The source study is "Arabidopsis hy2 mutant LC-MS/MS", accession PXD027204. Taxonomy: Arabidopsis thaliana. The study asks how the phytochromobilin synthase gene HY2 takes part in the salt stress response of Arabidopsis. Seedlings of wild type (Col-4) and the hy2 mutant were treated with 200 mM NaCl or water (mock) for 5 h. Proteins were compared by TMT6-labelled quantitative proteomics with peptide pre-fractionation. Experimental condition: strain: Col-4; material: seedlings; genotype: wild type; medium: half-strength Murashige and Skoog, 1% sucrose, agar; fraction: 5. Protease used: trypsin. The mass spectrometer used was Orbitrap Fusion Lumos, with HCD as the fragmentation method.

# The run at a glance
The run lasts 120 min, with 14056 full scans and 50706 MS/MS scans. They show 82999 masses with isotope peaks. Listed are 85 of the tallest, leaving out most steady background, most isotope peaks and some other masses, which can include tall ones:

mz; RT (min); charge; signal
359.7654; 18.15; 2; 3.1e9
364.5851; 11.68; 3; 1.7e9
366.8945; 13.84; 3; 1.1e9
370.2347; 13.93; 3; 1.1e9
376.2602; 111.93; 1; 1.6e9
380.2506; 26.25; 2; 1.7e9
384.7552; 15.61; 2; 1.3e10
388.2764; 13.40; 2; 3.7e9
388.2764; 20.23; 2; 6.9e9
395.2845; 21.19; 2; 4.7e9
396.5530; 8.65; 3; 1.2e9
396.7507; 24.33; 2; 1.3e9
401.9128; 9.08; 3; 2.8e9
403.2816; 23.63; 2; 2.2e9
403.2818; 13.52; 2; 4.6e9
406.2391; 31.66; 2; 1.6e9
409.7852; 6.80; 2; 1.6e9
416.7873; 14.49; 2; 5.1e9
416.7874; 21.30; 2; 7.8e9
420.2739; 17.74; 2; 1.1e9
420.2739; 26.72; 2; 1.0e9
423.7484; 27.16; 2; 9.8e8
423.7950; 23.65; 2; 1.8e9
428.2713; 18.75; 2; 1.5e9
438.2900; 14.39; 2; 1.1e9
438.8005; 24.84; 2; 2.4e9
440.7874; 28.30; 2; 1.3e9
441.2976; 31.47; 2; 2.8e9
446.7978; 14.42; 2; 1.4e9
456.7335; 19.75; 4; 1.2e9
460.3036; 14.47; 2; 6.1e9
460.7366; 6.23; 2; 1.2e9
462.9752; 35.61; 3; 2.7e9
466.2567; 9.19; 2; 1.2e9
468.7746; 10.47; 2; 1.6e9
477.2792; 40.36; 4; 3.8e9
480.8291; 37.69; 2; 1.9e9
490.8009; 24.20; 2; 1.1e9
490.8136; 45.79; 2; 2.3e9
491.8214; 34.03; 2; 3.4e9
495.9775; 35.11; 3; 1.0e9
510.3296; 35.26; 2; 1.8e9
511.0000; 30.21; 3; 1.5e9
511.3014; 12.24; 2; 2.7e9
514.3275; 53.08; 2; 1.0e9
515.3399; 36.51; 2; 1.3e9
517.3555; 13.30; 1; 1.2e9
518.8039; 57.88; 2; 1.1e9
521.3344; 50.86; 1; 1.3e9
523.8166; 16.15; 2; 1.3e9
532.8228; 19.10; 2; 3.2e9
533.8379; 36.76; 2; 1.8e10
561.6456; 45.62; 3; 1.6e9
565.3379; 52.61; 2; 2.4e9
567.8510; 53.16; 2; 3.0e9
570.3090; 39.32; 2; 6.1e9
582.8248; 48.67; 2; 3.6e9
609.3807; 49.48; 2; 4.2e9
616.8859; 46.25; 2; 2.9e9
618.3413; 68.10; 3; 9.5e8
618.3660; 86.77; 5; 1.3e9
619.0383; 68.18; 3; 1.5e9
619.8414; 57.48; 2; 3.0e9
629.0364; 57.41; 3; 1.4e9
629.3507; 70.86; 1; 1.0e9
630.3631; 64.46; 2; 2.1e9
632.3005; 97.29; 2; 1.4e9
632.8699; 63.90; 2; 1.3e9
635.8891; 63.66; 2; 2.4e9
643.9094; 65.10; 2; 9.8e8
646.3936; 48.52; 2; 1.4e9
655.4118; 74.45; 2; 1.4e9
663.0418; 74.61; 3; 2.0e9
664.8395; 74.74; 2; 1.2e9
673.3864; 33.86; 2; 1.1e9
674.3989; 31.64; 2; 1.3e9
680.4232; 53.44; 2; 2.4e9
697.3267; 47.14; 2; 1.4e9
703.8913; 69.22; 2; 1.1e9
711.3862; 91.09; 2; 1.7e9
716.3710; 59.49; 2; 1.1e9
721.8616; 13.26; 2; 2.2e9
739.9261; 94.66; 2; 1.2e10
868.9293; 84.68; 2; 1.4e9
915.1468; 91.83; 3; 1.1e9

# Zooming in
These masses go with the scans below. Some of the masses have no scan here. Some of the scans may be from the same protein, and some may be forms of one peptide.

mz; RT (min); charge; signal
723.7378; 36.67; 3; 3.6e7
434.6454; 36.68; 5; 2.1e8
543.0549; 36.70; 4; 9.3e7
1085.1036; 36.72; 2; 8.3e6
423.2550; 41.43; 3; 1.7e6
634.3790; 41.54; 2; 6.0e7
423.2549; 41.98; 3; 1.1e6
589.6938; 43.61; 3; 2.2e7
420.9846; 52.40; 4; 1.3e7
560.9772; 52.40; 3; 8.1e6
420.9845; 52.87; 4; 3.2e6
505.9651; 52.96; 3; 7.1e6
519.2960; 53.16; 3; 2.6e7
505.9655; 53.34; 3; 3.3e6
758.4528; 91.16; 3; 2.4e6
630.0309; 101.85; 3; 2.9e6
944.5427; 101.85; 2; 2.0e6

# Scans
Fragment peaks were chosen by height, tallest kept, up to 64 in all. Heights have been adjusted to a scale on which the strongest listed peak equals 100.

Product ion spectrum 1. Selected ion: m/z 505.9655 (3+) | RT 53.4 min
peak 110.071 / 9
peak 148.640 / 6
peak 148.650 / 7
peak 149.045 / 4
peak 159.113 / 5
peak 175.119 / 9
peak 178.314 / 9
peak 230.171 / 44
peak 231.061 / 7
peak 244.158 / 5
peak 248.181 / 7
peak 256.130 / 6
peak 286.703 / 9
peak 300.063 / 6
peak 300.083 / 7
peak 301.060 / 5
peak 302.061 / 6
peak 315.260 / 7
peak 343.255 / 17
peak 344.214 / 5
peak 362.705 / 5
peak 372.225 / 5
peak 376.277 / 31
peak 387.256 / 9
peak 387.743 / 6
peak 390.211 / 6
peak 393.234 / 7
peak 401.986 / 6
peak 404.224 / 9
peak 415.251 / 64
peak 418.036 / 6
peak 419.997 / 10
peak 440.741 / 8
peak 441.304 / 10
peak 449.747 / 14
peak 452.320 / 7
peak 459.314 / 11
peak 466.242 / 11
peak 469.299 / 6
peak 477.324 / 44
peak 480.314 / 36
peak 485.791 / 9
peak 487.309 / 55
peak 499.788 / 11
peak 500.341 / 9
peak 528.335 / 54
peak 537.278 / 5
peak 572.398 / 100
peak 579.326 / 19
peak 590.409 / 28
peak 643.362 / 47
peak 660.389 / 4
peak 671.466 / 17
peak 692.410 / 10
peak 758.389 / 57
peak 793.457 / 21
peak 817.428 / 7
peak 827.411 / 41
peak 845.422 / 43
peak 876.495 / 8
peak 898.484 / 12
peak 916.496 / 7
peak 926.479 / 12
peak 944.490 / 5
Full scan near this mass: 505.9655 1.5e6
Assignment: [TMT6plex]-GGAIDDSVIT[Dehydrated]K[TMT6plex] (prob. 65%)
From: Aminomethyltransferase, mitochondrial (GDCST, O65396), if the peptide is right
Labelled peaks: y3 = 572.40, b3 = 415.25, b6 = 758.39, b4 = 528.34, b5 = 643.36, tag ion = 230.17, b7 = 845.42, b7-H2O = 827.41, y1 = 376.28, y4 = 671.47, b8-H2O = 926.48, y2 = 459.31, y2-H2O = 441.30, a4 = 500.34, a3 = 387.26, y3²⁺ = 286.70, internal DD = 231.06, a7 = 817.43, a8 = 916.50, b2 = 344.21, b8 = 944.49

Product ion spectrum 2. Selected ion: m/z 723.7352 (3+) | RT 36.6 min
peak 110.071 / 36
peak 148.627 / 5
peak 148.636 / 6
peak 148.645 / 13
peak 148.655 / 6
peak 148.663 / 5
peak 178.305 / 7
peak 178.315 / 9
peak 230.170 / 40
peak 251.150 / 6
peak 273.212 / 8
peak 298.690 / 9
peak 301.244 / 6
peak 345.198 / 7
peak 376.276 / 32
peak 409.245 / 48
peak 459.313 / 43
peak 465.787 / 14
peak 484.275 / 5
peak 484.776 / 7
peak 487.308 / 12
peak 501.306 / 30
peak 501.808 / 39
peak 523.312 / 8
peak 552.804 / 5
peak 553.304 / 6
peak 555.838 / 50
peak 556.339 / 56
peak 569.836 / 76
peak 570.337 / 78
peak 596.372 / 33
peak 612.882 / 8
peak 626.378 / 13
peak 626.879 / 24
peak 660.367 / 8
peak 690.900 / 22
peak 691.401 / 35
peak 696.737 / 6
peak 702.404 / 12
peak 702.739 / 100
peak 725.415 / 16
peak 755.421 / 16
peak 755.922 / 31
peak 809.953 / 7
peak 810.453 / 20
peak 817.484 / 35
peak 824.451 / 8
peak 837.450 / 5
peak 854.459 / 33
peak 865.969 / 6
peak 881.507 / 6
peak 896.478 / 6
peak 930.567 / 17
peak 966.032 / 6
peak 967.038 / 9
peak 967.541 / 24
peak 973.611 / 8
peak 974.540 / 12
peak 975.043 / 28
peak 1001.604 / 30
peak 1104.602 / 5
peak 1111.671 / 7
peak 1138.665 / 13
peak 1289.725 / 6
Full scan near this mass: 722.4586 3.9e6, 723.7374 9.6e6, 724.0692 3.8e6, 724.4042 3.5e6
Assignment: [TMT6plex]-DK[TMT6plex]DLAHIEEHM[Oxidation]K[TMT6plex] (prob. 99%)
From: Aminomethyltransferase, mitochondrial (GDCST, O65396)
Labelled peaks: b6²⁺+i = 570.34, b6²⁺ = 569.84, b3²⁺ = 409.25, y2-CH4SO = 459.31, tag ion = 230.17, immonium H = 110.07, b8²⁺+i = 691.40, b3 = 817.48, y5-CH4SO = 854.46, y3-CH4SO = 596.37, y1 = 376.28, b5 = 1001.60, b5²⁺ = 501.31, y6-CH4SO = 967.54, b8²⁺ = 690.90, b4 = 930.57, b9²⁺ = 755.42, y4-CH4SO = 725.42, b4²⁺ = 465.79, b6 = 1138.67, b7²⁺ = 626.38, p-CH4SO³⁺ = 702.40, a5 = 973.61, y3 = 660.37, y2 = 523.31, b1 = 345.20, y7-CH4SO = 1104.60

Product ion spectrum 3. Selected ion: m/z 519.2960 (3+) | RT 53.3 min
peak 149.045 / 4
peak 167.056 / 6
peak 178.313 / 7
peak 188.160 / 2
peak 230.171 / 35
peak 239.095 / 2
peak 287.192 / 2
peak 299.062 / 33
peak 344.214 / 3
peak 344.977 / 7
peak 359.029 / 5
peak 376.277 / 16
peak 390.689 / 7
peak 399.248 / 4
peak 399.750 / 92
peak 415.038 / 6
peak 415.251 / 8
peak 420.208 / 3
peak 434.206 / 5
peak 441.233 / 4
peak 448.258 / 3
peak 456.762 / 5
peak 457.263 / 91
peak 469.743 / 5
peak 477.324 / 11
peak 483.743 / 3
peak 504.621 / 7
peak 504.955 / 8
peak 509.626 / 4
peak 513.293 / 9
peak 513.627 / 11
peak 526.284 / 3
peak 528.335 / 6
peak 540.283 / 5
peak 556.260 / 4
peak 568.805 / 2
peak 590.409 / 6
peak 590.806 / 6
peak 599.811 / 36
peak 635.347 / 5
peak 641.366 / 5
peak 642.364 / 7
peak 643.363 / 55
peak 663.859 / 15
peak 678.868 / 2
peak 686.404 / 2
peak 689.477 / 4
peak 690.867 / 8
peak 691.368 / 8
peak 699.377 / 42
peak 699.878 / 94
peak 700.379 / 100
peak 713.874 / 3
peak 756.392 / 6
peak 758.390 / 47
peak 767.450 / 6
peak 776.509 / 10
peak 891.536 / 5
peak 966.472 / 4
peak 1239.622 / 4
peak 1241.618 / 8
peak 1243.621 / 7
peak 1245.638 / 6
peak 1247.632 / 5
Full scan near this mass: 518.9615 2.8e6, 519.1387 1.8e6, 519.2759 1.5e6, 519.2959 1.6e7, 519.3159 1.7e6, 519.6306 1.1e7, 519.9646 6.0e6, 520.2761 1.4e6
Assignment: [TMT6plex]-GGAIDDSVITK[TMT6plex] and a sodium ion in place of a proton (+21.982 Da), position not fixed by the fragments (prob. 90%)
From: Aminomethyltransferase, mitochondrial (GDCST, O65396)
Labelled peaks: y6²⁺ = 457.26, b5 = 643.36, tag ion = 230.17, y1 = 376.28, y2 = 477.32, p-H2O³⁺+i = 513.63, y5 = 776.51, p-H2O³⁺ = 513.29, b3 = 415.25, b4 = 528.34, y3 = 590.41, y10²⁺ = 635.35, b8 = 966.47, y4 = 689.48, y6-H2O²⁺ = 448.26, b2 = 344.21, b1 = 287.19

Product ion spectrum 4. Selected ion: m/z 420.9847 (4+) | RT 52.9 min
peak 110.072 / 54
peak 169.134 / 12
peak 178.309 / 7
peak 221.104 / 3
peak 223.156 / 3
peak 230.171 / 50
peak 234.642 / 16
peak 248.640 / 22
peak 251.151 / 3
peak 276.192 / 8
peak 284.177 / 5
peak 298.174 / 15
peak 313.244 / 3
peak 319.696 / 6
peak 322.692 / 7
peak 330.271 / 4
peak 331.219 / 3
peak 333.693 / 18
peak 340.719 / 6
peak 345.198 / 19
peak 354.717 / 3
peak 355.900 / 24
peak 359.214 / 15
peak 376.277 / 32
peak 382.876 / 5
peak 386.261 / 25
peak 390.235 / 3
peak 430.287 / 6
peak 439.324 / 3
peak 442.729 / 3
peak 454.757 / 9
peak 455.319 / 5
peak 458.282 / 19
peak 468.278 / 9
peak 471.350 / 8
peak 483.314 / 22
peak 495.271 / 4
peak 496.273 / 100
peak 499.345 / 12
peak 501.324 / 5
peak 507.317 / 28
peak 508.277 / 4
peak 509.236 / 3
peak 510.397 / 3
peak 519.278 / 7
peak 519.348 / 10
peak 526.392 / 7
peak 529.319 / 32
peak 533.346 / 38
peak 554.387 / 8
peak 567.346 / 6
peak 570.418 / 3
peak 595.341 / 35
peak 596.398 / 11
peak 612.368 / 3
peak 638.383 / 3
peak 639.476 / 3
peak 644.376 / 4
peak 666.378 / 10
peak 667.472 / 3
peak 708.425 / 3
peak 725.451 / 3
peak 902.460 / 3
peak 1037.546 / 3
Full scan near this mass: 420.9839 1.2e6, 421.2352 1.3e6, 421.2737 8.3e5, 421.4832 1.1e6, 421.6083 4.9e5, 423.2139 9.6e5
Assignment: [TMT6plex]-DLAHIEEHMK[TMT6plex] (prob. 99%)
From: Aminomethyltransferase, mitochondrial (GDCST, O65396)
Labelled peaks: immonium H = 110.07, tag ion = 230.17, b3 = 529.32, y1 = 376.28, y2 = 507.32, b2 = 458.28, b1 = 345.20, b4²⁺ = 333.69, b4 = 666.38, b6²⁺ = 454.76, y3²⁺ = 322.69, b7²⁺ = 519.28, a2 = 430.29, a3 = 501.32, y3 = 644.38, y6²⁺ = 508.28, b7 = 1037.55, b5²⁺ = 390.24, y5-H2O²⁺ = 442.73, internal HIEE = 509.24, y5 = 902.46, a4 = 638.38

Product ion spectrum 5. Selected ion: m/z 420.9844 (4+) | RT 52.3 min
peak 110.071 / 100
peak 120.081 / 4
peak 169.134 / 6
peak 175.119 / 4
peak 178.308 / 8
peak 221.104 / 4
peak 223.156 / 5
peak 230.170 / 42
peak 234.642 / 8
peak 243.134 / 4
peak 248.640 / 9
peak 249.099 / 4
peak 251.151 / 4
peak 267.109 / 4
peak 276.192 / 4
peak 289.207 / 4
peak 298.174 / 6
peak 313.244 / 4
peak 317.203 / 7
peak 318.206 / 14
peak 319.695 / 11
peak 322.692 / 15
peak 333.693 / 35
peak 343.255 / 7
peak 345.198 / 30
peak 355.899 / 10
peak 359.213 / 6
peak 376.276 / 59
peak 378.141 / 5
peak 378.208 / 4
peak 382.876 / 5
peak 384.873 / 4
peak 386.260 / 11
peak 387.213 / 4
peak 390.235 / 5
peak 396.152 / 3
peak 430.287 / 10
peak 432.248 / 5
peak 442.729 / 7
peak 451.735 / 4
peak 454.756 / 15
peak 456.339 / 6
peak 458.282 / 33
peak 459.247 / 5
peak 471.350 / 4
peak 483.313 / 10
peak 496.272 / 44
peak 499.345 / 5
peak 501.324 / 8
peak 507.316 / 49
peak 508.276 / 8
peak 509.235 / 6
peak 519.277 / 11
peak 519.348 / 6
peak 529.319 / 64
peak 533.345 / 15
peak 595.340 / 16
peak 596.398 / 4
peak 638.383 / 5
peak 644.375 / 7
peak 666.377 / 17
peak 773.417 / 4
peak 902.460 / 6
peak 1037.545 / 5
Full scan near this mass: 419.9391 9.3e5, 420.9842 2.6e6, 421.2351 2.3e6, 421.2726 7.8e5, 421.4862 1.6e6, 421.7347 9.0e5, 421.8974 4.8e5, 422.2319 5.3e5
Same precursor as scan 4. The peaks in common include that scan's b7, b7²⁺, y1, y2, y3, y3²⁺, y5 and y6²⁺.
Assignment: [TMT6plex]-DLAHIEEHMK[TMT6plex] (prob. 99%)
From: Aminomethyltransferase, mitochondrial (GDCST, O65396)
Labelled peaks: immonium H = 110.07, b3 = 529.32, y1 = 376.28, y2 = 507.32, tag ion = 230.17, b4²⁺ = 333.69, b2 = 458.28, b1 = 345.20, b4 = 666.38, b6²⁺ = 454.76, y3²⁺ = 322.69, b7²⁺ = 519.28, a2 = 430.29, a3 = 501.32, y6²⁺ = 508.28, y3 = 644.38, a1 = 317.20, y5-H2O²⁺ = 442.73, internal HIEE = 509.24, y5 = 902.46, internal EEH-H2O = 378.14, b5²⁺ = 390.24, b7 = 1037.55, internal HI-CO = 223.16, a4 = 638.38, internal IE = 243.13, y7³⁺ = 384.87, internal EH = 267.11, y4²⁺ = 387.21, y4 = 773.42, internal HI = 251.15, y4-H2O²⁺ = 378.21, y5²⁺ = 451.74, internal EH-H2O = 249.10, internal EEH = 396.15

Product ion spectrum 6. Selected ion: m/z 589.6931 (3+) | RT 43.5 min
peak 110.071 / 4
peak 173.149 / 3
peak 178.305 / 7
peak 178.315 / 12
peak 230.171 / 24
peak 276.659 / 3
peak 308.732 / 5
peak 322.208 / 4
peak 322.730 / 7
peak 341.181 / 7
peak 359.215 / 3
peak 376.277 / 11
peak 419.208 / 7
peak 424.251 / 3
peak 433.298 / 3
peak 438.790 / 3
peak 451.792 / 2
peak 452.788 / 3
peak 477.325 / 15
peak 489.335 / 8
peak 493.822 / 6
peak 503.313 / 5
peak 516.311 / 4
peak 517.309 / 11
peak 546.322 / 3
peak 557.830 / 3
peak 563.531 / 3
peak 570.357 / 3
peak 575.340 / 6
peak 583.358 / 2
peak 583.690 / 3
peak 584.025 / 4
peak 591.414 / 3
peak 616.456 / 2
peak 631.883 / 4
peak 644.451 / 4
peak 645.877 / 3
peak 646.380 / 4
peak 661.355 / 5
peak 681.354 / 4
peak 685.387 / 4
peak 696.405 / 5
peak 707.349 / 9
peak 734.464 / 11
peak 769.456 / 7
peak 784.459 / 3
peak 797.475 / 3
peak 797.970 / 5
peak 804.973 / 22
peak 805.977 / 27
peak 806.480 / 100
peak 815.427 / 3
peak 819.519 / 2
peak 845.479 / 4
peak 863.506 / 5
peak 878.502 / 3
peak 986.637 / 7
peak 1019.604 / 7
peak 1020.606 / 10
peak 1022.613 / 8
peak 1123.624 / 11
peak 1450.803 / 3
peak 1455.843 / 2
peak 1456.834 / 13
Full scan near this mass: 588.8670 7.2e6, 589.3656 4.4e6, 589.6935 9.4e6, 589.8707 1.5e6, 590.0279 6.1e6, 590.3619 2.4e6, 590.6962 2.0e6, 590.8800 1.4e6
Assignment: [TMT6plex]-GK[TMT6plex]PYEGSITK[TMT6plex] (prob. 99%)
From: Aminomethyltransferase, mitochondrial (GDCST, O65396)
Labelled peaks: tag ion = 230.17, y2 = 477.33, y1 = 376.28, y8 = 1123.62, y5 = 734.46, b5²⁺ = 517.31, b2²⁺ = 322.73, y6 = 863.51, b9²⁺ = 696.41, p-NH3³⁺ = 584.03, b2 = 644.45, b8²⁺+i = 646.38, b4²⁺ = 452.79, p-H2O³⁺ = 583.69, b8²⁺ = 645.88, a2 = 616.46

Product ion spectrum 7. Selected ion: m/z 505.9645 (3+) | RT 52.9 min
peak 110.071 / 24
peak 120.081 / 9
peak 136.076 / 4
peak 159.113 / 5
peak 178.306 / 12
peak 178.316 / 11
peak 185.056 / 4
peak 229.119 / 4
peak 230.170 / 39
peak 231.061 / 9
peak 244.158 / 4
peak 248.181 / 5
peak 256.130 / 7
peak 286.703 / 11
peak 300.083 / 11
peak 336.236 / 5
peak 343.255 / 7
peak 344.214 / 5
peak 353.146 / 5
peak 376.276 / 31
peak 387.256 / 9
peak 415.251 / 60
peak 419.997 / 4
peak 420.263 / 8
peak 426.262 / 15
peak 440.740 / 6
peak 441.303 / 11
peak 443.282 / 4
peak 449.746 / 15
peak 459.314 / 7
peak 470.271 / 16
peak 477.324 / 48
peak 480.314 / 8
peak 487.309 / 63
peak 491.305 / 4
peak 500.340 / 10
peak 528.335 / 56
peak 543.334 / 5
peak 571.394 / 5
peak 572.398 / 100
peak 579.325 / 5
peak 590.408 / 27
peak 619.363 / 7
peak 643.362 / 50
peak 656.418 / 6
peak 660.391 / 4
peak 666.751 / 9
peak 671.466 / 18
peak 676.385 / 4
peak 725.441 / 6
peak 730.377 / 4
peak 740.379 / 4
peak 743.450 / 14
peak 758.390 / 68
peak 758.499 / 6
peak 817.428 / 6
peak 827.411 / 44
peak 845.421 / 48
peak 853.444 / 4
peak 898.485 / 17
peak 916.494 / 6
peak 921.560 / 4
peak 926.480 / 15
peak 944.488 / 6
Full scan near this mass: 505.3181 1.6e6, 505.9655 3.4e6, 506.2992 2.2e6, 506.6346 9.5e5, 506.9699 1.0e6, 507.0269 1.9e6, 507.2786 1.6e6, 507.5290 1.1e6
Compared with scan 3, the neutral mass is about 39.99 Da lighter. Recurring here: scan 3's b2, b3, b4, b5 and y1.
Assignment: [TMT6plex]-GGAIDDSVIT[Dehydrated]K[TMT6plex] (prob. 65%)
From: Aminomethyltransferase, mitochondrial (GDCST, O65396), if the peptide is right
Labelled peaks: y3 = 572.40, b6 = 758.39, b3 = 415.25, b4 = 528.34, b5 = 643.36, b7 = 845.42, b7-H2O = 827.41, tag ion = 230.17, y1 = 376.28, y4 = 671.47, b8-H2O = 926.48, y2-H2O = 441.30, y3²⁺ = 286.70, a4 = 500.34, internal DD = 231.06, a3 = 387.26, y2 = 459.31, y5 = 758.50, a8 = 916.49, b8 = 944.49, a7 = 817.43, b2 = 344.21, y4²⁺ = 336.24, internal ID = 229.12, b6-H2O = 740.38

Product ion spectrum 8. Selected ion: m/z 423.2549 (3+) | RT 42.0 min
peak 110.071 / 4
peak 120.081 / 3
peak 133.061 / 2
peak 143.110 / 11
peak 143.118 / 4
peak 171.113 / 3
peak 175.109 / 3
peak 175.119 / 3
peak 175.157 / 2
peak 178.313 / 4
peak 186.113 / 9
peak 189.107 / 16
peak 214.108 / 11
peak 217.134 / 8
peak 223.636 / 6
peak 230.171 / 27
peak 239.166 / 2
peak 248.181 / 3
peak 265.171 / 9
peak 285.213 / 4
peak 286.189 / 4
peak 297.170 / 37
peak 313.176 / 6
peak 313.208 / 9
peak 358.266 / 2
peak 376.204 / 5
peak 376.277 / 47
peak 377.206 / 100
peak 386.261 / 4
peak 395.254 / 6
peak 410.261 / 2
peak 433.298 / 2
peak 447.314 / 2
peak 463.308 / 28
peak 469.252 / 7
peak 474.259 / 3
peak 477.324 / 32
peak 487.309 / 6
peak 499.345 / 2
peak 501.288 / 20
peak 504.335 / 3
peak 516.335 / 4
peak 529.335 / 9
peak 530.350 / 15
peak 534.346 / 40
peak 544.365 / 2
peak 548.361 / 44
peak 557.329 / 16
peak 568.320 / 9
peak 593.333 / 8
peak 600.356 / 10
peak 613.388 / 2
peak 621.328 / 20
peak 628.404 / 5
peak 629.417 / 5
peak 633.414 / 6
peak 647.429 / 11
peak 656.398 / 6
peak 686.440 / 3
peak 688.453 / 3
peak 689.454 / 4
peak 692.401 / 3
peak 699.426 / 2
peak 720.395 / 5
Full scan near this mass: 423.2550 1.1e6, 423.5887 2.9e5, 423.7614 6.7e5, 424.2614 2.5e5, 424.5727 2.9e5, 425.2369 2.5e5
Assignment: [TMT6plex]-M[Oxidation]PFVATK[TMT6plex] (prob. 99%)
From: Aminomethyltransferase, mitochondrial (GDCST, O65396)
Labelled peaks: b1 = 377.21, y1 = 376.28, y3 = 548.36, y2 = 477.32, tag ion = 230.17, b3 = 621.33, b3-CH4SO = 557.33, y3-H2O = 530.35, y4 = 647.43, a3 = 593.33, b4-CH4SO = 656.40, y4-H2O = 629.42, b4 = 720.40, internal VA-CO = 143.12, b2 = 474.26, a4 = 692.40, internal VA = 171.11, immonium F = 120.08, y1-H2O = 358.27, y2²⁺ = 239.17, b2-CH4SO = 410.26

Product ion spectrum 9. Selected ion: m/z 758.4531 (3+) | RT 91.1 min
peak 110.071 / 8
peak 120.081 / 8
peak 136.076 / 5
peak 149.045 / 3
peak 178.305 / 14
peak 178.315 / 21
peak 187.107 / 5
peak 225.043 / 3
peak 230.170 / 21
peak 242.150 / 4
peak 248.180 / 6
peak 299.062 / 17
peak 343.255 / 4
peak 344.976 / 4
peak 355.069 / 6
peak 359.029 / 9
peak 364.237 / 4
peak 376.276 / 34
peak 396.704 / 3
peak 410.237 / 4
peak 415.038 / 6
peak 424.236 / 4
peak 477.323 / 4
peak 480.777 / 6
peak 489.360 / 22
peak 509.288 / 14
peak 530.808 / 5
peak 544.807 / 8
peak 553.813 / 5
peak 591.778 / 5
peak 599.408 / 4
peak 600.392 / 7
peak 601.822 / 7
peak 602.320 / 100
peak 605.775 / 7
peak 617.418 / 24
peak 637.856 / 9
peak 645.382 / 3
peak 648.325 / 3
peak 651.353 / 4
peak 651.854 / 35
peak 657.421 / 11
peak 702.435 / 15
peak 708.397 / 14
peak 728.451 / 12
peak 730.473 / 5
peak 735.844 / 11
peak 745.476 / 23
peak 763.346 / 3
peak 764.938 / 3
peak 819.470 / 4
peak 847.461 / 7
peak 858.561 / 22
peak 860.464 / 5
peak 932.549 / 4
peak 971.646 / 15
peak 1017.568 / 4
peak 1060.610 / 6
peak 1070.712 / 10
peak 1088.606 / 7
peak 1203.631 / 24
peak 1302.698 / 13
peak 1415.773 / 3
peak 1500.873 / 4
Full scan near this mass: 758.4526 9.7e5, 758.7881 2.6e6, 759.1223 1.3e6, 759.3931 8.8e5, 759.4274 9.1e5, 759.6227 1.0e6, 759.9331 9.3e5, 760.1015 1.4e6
Assignment: [TMT6plex]-RAEGGFLGADVILQQLK[TMT6plex] (prob. 99%)
From: Aminomethyltransferase, mitochondrial (GDCST, O65396)
Labelled peaks: b10²⁺ = 602.32, b11²⁺ = 651.85, y1 = 376.28, b10 = 1203.63, y3 = 617.42, y4 = 745.48, y2 = 489.36, y5 = 858.56, tag ion = 230.17, y6 = 971.65, b12²⁺ = 708.40, b8²⁺ = 509.29, b11 = 1302.70, y4-NH3 = 728.45, y7 = 1070.71, b9²⁺ = 544.81, immonium F = 120.08, b6 = 847.46, b9 = 1088.61, y3-NH3 = 600.39, b7²⁺ = 480.78, a9 = 1060.61, b6²⁺ = 424.24, y3-H2O = 599.41, b8 = 1017.57, a6 = 819.47, internal LQ = 242.15, b12 = 1415.77, b13²⁺ = 764.94

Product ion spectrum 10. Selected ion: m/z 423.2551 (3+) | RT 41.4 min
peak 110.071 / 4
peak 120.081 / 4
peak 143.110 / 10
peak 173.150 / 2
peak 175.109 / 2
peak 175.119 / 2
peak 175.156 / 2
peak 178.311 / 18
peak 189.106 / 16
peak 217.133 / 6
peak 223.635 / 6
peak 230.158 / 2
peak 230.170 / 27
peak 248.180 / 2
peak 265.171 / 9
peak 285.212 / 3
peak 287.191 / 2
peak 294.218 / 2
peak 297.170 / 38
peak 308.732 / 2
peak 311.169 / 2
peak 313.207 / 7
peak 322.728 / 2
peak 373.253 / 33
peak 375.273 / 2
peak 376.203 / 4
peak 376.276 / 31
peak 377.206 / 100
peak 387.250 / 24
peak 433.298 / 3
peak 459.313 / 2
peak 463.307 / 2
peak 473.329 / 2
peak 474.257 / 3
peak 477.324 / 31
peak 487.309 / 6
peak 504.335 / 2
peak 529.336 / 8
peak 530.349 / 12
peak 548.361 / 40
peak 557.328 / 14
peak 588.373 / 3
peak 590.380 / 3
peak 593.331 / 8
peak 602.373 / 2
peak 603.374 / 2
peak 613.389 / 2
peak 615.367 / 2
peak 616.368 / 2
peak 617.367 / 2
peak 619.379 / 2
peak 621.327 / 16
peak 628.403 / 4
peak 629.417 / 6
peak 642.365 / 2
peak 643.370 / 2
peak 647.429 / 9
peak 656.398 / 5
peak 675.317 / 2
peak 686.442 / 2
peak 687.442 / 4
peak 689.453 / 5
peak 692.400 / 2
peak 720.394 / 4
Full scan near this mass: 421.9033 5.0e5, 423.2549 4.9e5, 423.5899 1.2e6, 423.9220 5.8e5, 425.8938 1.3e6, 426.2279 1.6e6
The same precursor as scan 8. The peaks in common include scan 8's b1, b2, b3, b4, y1, y2, y3 and y4.
Assignment: [TMT6plex]-M[Oxidation]PFVATK[TMT6plex] (prob. 99%)
From: Aminomethyltransferase, mitochondrial (GDCST, O65396)
Labelled peaks: b1 = 377.21, y3 = 548.36, y1 = 376.28, y2 = 477.32, tag ion = 230.17, b3 = 621.33, b3-CH4SO = 557.33, y3-H2O = 530.35, y4 = 647.43, a3 = 593.33, y4-H2O = 629.42, b4-CH4SO = 656.40, b4 = 720.39, immonium F = 120.08, b2 = 474.26, a4 = 692.40, y2-H2O²⁺ = 230.16, y2-H2O = 459.31

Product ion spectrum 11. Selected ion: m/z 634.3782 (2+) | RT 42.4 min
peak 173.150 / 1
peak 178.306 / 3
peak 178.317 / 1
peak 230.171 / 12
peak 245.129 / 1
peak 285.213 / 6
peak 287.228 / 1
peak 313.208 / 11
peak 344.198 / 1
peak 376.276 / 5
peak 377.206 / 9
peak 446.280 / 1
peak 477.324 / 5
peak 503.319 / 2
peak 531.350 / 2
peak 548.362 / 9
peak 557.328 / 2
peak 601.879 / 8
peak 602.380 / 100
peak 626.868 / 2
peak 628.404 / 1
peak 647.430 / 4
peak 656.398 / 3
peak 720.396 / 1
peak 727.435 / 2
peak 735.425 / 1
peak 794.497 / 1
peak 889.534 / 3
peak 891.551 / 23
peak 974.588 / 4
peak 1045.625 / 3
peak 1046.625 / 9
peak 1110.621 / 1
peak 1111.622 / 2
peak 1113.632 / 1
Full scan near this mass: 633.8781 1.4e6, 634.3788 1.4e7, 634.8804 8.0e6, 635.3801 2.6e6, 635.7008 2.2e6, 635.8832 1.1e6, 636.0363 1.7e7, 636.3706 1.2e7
Same neutral mass as scan 8, at another charge and at about the same time. Shared peaks include scan 8's b1, b4, y1, y2, y3 and y4.
Assignment: [TMT6plex]-M[Oxidation]PFVATK[TMT6plex] (prob. 99%)
From: Aminomethyltransferase, mitochondrial (GDCST, O65396)
Labelled peaks: p-CH4SO²⁺ = 602.38, y6 = 891.55, tag ion = 230.17, b1 = 377.21, y3 = 548.36, y2 = 477.32, y1 = 376.28, y4 = 647.43, b4-CH4SO = 656.40, b3-CH4SO = 557.33, b5-CH4SO = 727.44, y6²⁺ = 446.28, y5 = 794.50, internal PFV = 344.20, b4 = 720.40

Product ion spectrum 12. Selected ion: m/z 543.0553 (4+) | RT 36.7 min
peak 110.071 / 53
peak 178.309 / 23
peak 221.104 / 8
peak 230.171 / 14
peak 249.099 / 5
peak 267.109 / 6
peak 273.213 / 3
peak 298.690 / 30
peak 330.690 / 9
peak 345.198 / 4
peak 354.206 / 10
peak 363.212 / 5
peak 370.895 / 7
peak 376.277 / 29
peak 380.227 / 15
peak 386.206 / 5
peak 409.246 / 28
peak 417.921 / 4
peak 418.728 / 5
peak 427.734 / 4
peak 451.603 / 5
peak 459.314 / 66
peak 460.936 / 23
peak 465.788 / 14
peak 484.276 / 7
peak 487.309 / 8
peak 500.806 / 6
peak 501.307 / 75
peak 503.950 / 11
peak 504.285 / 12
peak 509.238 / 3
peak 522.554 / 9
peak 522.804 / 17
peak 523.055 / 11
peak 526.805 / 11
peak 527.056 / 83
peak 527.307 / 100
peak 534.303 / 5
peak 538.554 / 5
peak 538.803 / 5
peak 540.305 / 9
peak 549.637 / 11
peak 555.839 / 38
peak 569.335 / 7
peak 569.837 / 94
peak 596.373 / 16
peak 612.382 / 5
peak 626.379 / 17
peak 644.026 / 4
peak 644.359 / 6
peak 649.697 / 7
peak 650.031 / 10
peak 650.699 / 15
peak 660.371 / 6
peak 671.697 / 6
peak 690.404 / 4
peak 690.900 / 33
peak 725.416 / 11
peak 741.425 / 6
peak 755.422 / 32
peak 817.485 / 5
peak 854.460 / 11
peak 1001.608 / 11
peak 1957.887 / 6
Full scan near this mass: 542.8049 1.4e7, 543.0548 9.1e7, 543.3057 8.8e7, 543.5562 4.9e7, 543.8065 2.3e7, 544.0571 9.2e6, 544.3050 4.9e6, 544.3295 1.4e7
Same neutral mass as scan 2, at another charge and at about the same time. The peaks in common include scan 2's b5, b5²⁺, b6²⁺, b7²⁺, b8²⁺, b9²⁺, y1 and y3.
Assignment: [TMT6plex]-DK[TMT6plex]DLAHIEEHM[Oxidation]K[TMT6plex] (prob. 99%)
From: Aminomethyltransferase, mitochondrial (GDCST, O65396)
Labelled peaks: p-CH4SO⁴⁺+i = 527.31, b6²⁺ = 569.84, p-CH4SO⁴⁺ = 527.06, b5²⁺ = 501.31, y2-CH4SO = 459.31, immonium H = 110.07, b8²⁺ = 690.90, b9²⁺ = 755.42, y3-CH4SO²⁺ = 298.69, y1 = 376.28, b3²⁺ = 409.25, b8³⁺ = 460.94, b7²⁺ = 626.38, y3-CH4SO = 596.37, b6³⁺ = 380.23, tag ion = 230.17, b4²⁺ = 465.79, b9³⁺+i = 504.29, b5 = 1001.61, y4-CH4SO = 725.42, b10³⁺ = 549.64, y5-CH4SO = 854.46, b9³⁺ = 503.95, y3²⁺ = 330.69, internal EH = 267.11, y3 = 660.37, y4-H2O²⁺ = 386.21, p-NH3⁴⁺ = 538.80, internal EH-H2O = 249.10, p-H2O⁴⁺ = 538.55, b3 = 817.49, b7³⁺ = 417.92, b1 = 345.20, internal HIEE = 509.24

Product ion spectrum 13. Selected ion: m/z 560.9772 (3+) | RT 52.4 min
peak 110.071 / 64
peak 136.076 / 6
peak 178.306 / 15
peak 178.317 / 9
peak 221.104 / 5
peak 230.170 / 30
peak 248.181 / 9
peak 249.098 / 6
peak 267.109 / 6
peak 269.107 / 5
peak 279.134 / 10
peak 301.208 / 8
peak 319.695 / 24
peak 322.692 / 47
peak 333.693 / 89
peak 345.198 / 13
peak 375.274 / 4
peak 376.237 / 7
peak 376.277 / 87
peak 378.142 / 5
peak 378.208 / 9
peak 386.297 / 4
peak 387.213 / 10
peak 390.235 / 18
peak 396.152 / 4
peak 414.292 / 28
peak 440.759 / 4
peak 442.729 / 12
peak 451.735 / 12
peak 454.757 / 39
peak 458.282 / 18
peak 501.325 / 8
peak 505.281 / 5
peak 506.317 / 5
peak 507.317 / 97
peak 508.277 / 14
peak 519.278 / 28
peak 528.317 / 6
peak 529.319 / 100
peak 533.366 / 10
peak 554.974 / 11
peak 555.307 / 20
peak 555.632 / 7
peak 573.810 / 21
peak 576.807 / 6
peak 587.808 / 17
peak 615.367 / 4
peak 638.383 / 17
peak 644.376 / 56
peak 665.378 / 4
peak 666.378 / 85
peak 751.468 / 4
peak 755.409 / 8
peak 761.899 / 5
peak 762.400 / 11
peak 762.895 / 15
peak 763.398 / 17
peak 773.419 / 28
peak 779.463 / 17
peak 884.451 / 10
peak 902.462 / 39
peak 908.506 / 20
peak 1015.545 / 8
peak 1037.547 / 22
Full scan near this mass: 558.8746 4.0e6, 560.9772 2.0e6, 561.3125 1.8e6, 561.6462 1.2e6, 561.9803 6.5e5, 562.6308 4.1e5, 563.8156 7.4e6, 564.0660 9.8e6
The same neutral mass as scan 4, at another charge and at about the same time. Recurring here: that scan's b7, b7²⁺, y1, y2, y3, y3²⁺, y5 and y6²⁺.
Assignment: [TMT6plex]-DLAHIEEHMK[TMT6plex] (prob. 99%)
From: Aminomethyltransferase, mitochondrial (GDCST, O65396)
Labelled peaks: b3 = 529.32, y2 = 507.32, b4²⁺ = 333.69, y1 = 376.28, b4 = 666.38, immonium H = 110.07, y3 = 644.38, y3²⁺ = 322.69, b6²⁺ = 454.76, y5 = 902.46, tag ion = 230.17, y4 = 773.42, b7²⁺ = 519.28, b7 = 1037.55, b6 = 908.51, p-NH3³⁺ = 555.31, b2 = 458.28, b5²⁺ = 390.24, b5 = 779.46, b8²⁺ = 587.81, a4 = 638.38, y6²⁺ = 508.28, b1 = 345.20, y5-H2O²⁺ = 442.73, y5²⁺ = 451.74, p-H2O³⁺ = 554.97, y4²⁺ = 387.21, y5-H2O = 884.45, y4-H2O²⁺ = 378.21, y6 = 1015.55, y4-H2O = 755.41, a3 = 501.33, y7²⁺ = 576.81, internal EH-H2O = 249.10, internal EH = 267.11, internal HM = 269.11, internal EEH-H2O = 378.14, a5 = 751.47, internal EEH = 396.15

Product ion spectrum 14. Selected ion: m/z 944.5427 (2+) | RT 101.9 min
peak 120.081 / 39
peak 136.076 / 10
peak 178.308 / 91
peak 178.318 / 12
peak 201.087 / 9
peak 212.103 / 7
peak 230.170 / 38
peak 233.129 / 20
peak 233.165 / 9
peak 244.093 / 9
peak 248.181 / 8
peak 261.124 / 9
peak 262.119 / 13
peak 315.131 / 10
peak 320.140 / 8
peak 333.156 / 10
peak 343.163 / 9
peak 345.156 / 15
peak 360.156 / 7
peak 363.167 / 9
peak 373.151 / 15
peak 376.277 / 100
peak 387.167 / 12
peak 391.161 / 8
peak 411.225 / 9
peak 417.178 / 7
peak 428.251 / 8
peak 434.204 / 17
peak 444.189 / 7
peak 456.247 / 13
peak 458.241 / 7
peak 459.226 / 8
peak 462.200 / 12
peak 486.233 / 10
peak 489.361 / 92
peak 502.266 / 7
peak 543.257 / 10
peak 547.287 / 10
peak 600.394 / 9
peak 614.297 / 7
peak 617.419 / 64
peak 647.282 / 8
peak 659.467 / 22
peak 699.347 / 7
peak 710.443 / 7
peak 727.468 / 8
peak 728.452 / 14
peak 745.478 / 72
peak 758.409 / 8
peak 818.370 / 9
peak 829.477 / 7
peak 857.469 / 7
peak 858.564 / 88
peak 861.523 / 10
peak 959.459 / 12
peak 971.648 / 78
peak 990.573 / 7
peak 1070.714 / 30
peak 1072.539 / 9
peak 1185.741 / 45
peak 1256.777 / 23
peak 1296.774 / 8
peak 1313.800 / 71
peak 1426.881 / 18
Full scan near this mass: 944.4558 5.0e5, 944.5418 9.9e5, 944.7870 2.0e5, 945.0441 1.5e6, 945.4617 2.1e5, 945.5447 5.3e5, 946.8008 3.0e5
Relative to scan 9, the neutral mass is about 385.27 Da lighter. The peaks in common include scan 9's y1, y2, y3, y4, y5, y6 and y7. Shifted by that mass: that scan's b6 to 462.20 (b5 here), b10 to 818.37 (b9 here).
Assignment: AEGGFLGADVILQQLK[TMT6plex] (prob. 99%)
From: Aminomethyltransferase, mitochondrial (GDCST, O65396)
Labelled peaks: y1 = 376.28, y2 = 489.36, y5 = 858.56, y6 = 971.65, y4 = 745.48, y10 = 1313.80, y3 = 617.42, y8 = 1185.74, immonium F = 120.08, tag ion = 230.17, y7 = 1070.71, y9 = 1256.78, y11 = 1426.88, a5 = 434.20, y4-NH3 = 728.45, internal GGF = 262.12, b5 = 462.20, b4 = 315.13, internal GADV = 343.16, y3-NH3 = 600.39, b2 = 201.09, b9 = 818.37, internal EGG = 244.09, y4-H2O = 727.47, internal EGGF = 391.16, y10-NH3 = 1296.77, b7-H2O = 614.30, b5-H2O = 444.19

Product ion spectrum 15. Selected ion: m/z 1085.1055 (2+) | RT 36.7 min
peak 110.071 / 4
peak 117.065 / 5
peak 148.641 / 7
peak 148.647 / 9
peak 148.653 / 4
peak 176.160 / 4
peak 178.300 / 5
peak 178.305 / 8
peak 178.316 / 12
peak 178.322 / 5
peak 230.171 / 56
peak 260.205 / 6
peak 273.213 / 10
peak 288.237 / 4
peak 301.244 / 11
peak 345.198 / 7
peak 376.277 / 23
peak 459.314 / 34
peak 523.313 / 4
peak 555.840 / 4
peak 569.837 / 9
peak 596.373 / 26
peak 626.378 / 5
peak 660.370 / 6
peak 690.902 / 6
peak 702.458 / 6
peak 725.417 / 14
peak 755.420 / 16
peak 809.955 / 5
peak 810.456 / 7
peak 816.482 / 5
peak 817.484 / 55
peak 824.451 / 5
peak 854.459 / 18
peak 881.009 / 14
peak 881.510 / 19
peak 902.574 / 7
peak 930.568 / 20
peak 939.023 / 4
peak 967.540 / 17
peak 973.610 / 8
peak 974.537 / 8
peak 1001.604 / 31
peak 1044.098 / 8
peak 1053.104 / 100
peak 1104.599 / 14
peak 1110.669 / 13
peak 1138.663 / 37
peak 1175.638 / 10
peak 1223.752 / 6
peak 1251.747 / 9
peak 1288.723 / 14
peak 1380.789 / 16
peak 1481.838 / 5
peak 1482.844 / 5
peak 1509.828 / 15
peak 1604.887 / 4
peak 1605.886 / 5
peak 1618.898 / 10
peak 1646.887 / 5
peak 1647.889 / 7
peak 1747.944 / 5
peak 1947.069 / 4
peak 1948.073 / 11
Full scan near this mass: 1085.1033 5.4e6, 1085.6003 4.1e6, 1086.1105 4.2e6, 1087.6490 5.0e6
The same neutral mass as scan 12, in a different charge state and at about the same time. Recurring here: that scan's b3, b5, b6²⁺, b7²⁺, b8²⁺, b9²⁺, y1 and y3.
Assignment: [TMT6plex]-DK[TMT6plex]DLAHIEEHM[Oxidation]K[TMT6plex] (prob. 99%)
From: Aminomethyltransferase, mitochondrial (GDCST, O65396)
Labelled peaks: p-CH4SO²⁺ = 1053.10, tag ion = 230.17, b3 = 817.48, b6 = 1138.66, y2-CH4SO = 459.31, b5 = 1001.60, y3-CH4SO = 596.37, y1 = 376.28, b4 = 930.57, y5-CH4SO = 854.46, y6-CH4SO = 967.54, b9²⁺ = 755.42, b8 = 1380.79, b9 = 1509.83, y7-CH4SO = 1104.60, y9-CH4SO = 1288.72, y4-CH4SO = 725.42, a6 = 1110.67, a10 = 1618.90, y8-CH4SO = 1175.64, b6²⁺ = 569.84, b7 = 1251.75, a5 = 973.61, b10+i = 1647.89, a4 = 902.57, b1 = 345.20, y3 = 660.37, b2 = 702.46, b8²⁺ = 690.90, a7 = 1223.75, a9+i = 1482.84, a9 = 1481.84, b10 = 1646.89, b7²⁺ = 626.38, y2 = 523.31, immonium H = 110.07

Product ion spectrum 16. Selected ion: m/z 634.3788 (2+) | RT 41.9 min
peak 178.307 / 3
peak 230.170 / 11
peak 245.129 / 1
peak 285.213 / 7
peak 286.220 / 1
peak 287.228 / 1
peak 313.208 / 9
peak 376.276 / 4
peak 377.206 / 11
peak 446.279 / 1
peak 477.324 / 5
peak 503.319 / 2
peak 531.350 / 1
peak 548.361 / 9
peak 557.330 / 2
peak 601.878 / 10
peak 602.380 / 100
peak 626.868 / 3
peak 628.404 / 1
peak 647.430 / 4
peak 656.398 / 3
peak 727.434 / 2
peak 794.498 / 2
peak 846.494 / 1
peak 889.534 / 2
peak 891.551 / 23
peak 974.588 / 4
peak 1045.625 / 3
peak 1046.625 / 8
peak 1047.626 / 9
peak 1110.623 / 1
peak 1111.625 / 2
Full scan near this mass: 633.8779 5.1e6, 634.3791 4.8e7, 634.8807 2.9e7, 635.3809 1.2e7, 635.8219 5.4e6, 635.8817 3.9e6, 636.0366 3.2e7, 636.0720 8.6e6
The same neutral mass as scan 8, in a different charge state and at about the same time. Shared peaks include that scan's b1, y1, y2, y3 and y4.
Assignment: [TMT6plex]-M[Oxidation]PFVATK[TMT6plex] (prob. 99%)
From: Aminomethyltransferase, mitochondrial (GDCST, O65396)
Labelled peaks: p-CH4SO²⁺ = 602.38, y6 = 891.55, tag ion = 230.17, b1 = 377.21, y3 = 548.36, y2 = 477.32, y1 = 376.28, y4 = 647.43, b4-CH4SO = 656.40, b3-CH4SO = 557.33, b5-CH4SO = 727.43, y5 = 794.50, y6²⁺ = 446.28

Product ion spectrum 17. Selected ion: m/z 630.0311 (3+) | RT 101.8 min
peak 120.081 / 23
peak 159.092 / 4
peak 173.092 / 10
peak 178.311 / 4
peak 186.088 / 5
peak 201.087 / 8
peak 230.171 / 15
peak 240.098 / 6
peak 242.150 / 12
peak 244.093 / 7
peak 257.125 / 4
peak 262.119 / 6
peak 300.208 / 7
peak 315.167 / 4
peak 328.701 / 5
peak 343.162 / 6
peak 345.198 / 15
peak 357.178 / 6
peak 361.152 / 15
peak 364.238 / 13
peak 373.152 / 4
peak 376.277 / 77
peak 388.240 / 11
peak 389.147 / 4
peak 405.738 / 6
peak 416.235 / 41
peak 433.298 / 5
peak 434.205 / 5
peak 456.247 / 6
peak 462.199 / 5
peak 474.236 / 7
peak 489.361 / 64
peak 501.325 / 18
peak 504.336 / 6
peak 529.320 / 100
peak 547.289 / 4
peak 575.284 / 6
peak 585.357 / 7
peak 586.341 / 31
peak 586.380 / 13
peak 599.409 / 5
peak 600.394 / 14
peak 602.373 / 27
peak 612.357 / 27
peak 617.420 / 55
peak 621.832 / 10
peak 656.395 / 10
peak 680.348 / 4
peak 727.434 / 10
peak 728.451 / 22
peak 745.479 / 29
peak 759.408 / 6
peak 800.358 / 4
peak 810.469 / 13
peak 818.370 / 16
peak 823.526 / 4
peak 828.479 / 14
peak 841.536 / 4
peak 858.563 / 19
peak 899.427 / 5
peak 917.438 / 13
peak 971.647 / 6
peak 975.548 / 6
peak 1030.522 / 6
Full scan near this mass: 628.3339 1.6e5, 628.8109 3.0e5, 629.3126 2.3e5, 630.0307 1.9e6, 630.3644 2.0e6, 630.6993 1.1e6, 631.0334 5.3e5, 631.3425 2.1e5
The same neutral mass as scan 14, at another charge and at about the same time. The peaks in common include scan 14's b5, b9, y1, y2, y3, y4, y5 and y6.
Assignment: AEGGFLGADVILQQLK[TMT6plex] (prob. 99%)
From: Aminomethyltransferase, mitochondrial (GDCST, O65396)
Labelled peaks: y1 = 376.28, y2 = 489.36, y3 = 617.42, y4 = 745.48, immonium F = 120.08, y4-NH3 = 728.45, y5 = 858.56, b9 = 818.37, tag ion = 230.17, y3-NH3 = 600.39, b10 = 917.44, internal LQ = 242.15, a2 = 173.09, b2 = 201.09, internal EGG = 244.09, internal GADV = 343.16, b11 = 1030.52, y6 = 971.65, internal LGAD = 357.18, b3-H2O = 240.10, internal GGF = 262.12, b6 = 575.28, a5 = 434.21, b10-H2O = 899.43, y3-H2O = 599.41, b5 = 462.20, a6 = 547.29, y5-NH3 = 841.54, internal QQ = 257.13, b9-H2O = 800.36

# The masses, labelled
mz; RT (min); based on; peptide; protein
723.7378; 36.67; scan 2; [TMT6plex]-DK[TMT6plex]DLAHIEEHM[Oxidation]K[TMT6plex]; GDCST
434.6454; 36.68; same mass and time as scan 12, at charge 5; [TMT6plex]-DK[TMT6plex]DLAHIEEHM[Oxidation]K[TMT6plex]; GDCST
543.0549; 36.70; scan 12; [TMT6plex]-DK[TMT6plex]DLAHIEEHM[Oxidation]K[TMT6plex]; GDCST
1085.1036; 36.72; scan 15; [TMT6plex]-DK[TMT6plex]DLAHIEEHM[Oxidation]K[TMT6plex]; GDCST
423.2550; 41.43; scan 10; [TMT6plex]-M[Oxidation]PFVATK[TMT6plex]; GDCST
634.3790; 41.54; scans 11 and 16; [TMT6plex]-M[Oxidation]PFVATK[TMT6plex]; GDCST
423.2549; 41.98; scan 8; [TMT6plex]-M[Oxidation]PFVATK[TMT6plex]; GDCST
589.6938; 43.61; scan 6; [TMT6plex]-GK[TMT6plex]PYEGSITK[TMT6plex]; GDCST
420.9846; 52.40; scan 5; [TMT6plex]-DLAHIEEHMK[TMT6plex]; GDCST
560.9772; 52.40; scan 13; [TMT6plex]-DLAHIEEHMK[TMT6plex]; GDCST
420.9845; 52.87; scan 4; [TMT6plex]-DLAHIEEHMK[TMT6plex]; GDCST
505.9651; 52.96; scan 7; [TMT6plex]-GGAIDDSVIT[Dehydrated]K[TMT6plex] (uncertain); GDCST, if the peptide is right
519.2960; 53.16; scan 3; [TMT6plex]-GGAIDDSVITK[TMT6plex] with a sodium ion in place of a proton (+21.982 Da) (unlocalised); GDCST
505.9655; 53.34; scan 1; [TMT6plex]-GGAIDDSVIT[Dehydrated]K[TMT6plex] (uncertain); GDCST, if the peptide is right
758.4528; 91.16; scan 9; [TMT6plex]-RAEGGFLGADVILQQLK[TMT6plex]; GDCST
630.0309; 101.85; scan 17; AEGGFLGADVILQQLK[TMT6plex]; GDCST
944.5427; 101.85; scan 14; AEGGFLGADVILQQLK[TMT6plex]; GDCST

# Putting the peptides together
- Scans 2, 3, 4, 5, 6, 8, 9, 10, 11, 12, 13, 14, 15, 16 and 17: 7 peptides of Aminomethyltransferase, mitochondrial (GDCST, O65396). These scans cover residues 127-137, 153-164, 302-318 and 387-403 of its 408 residues. Scans 1 and 7 may belong here too.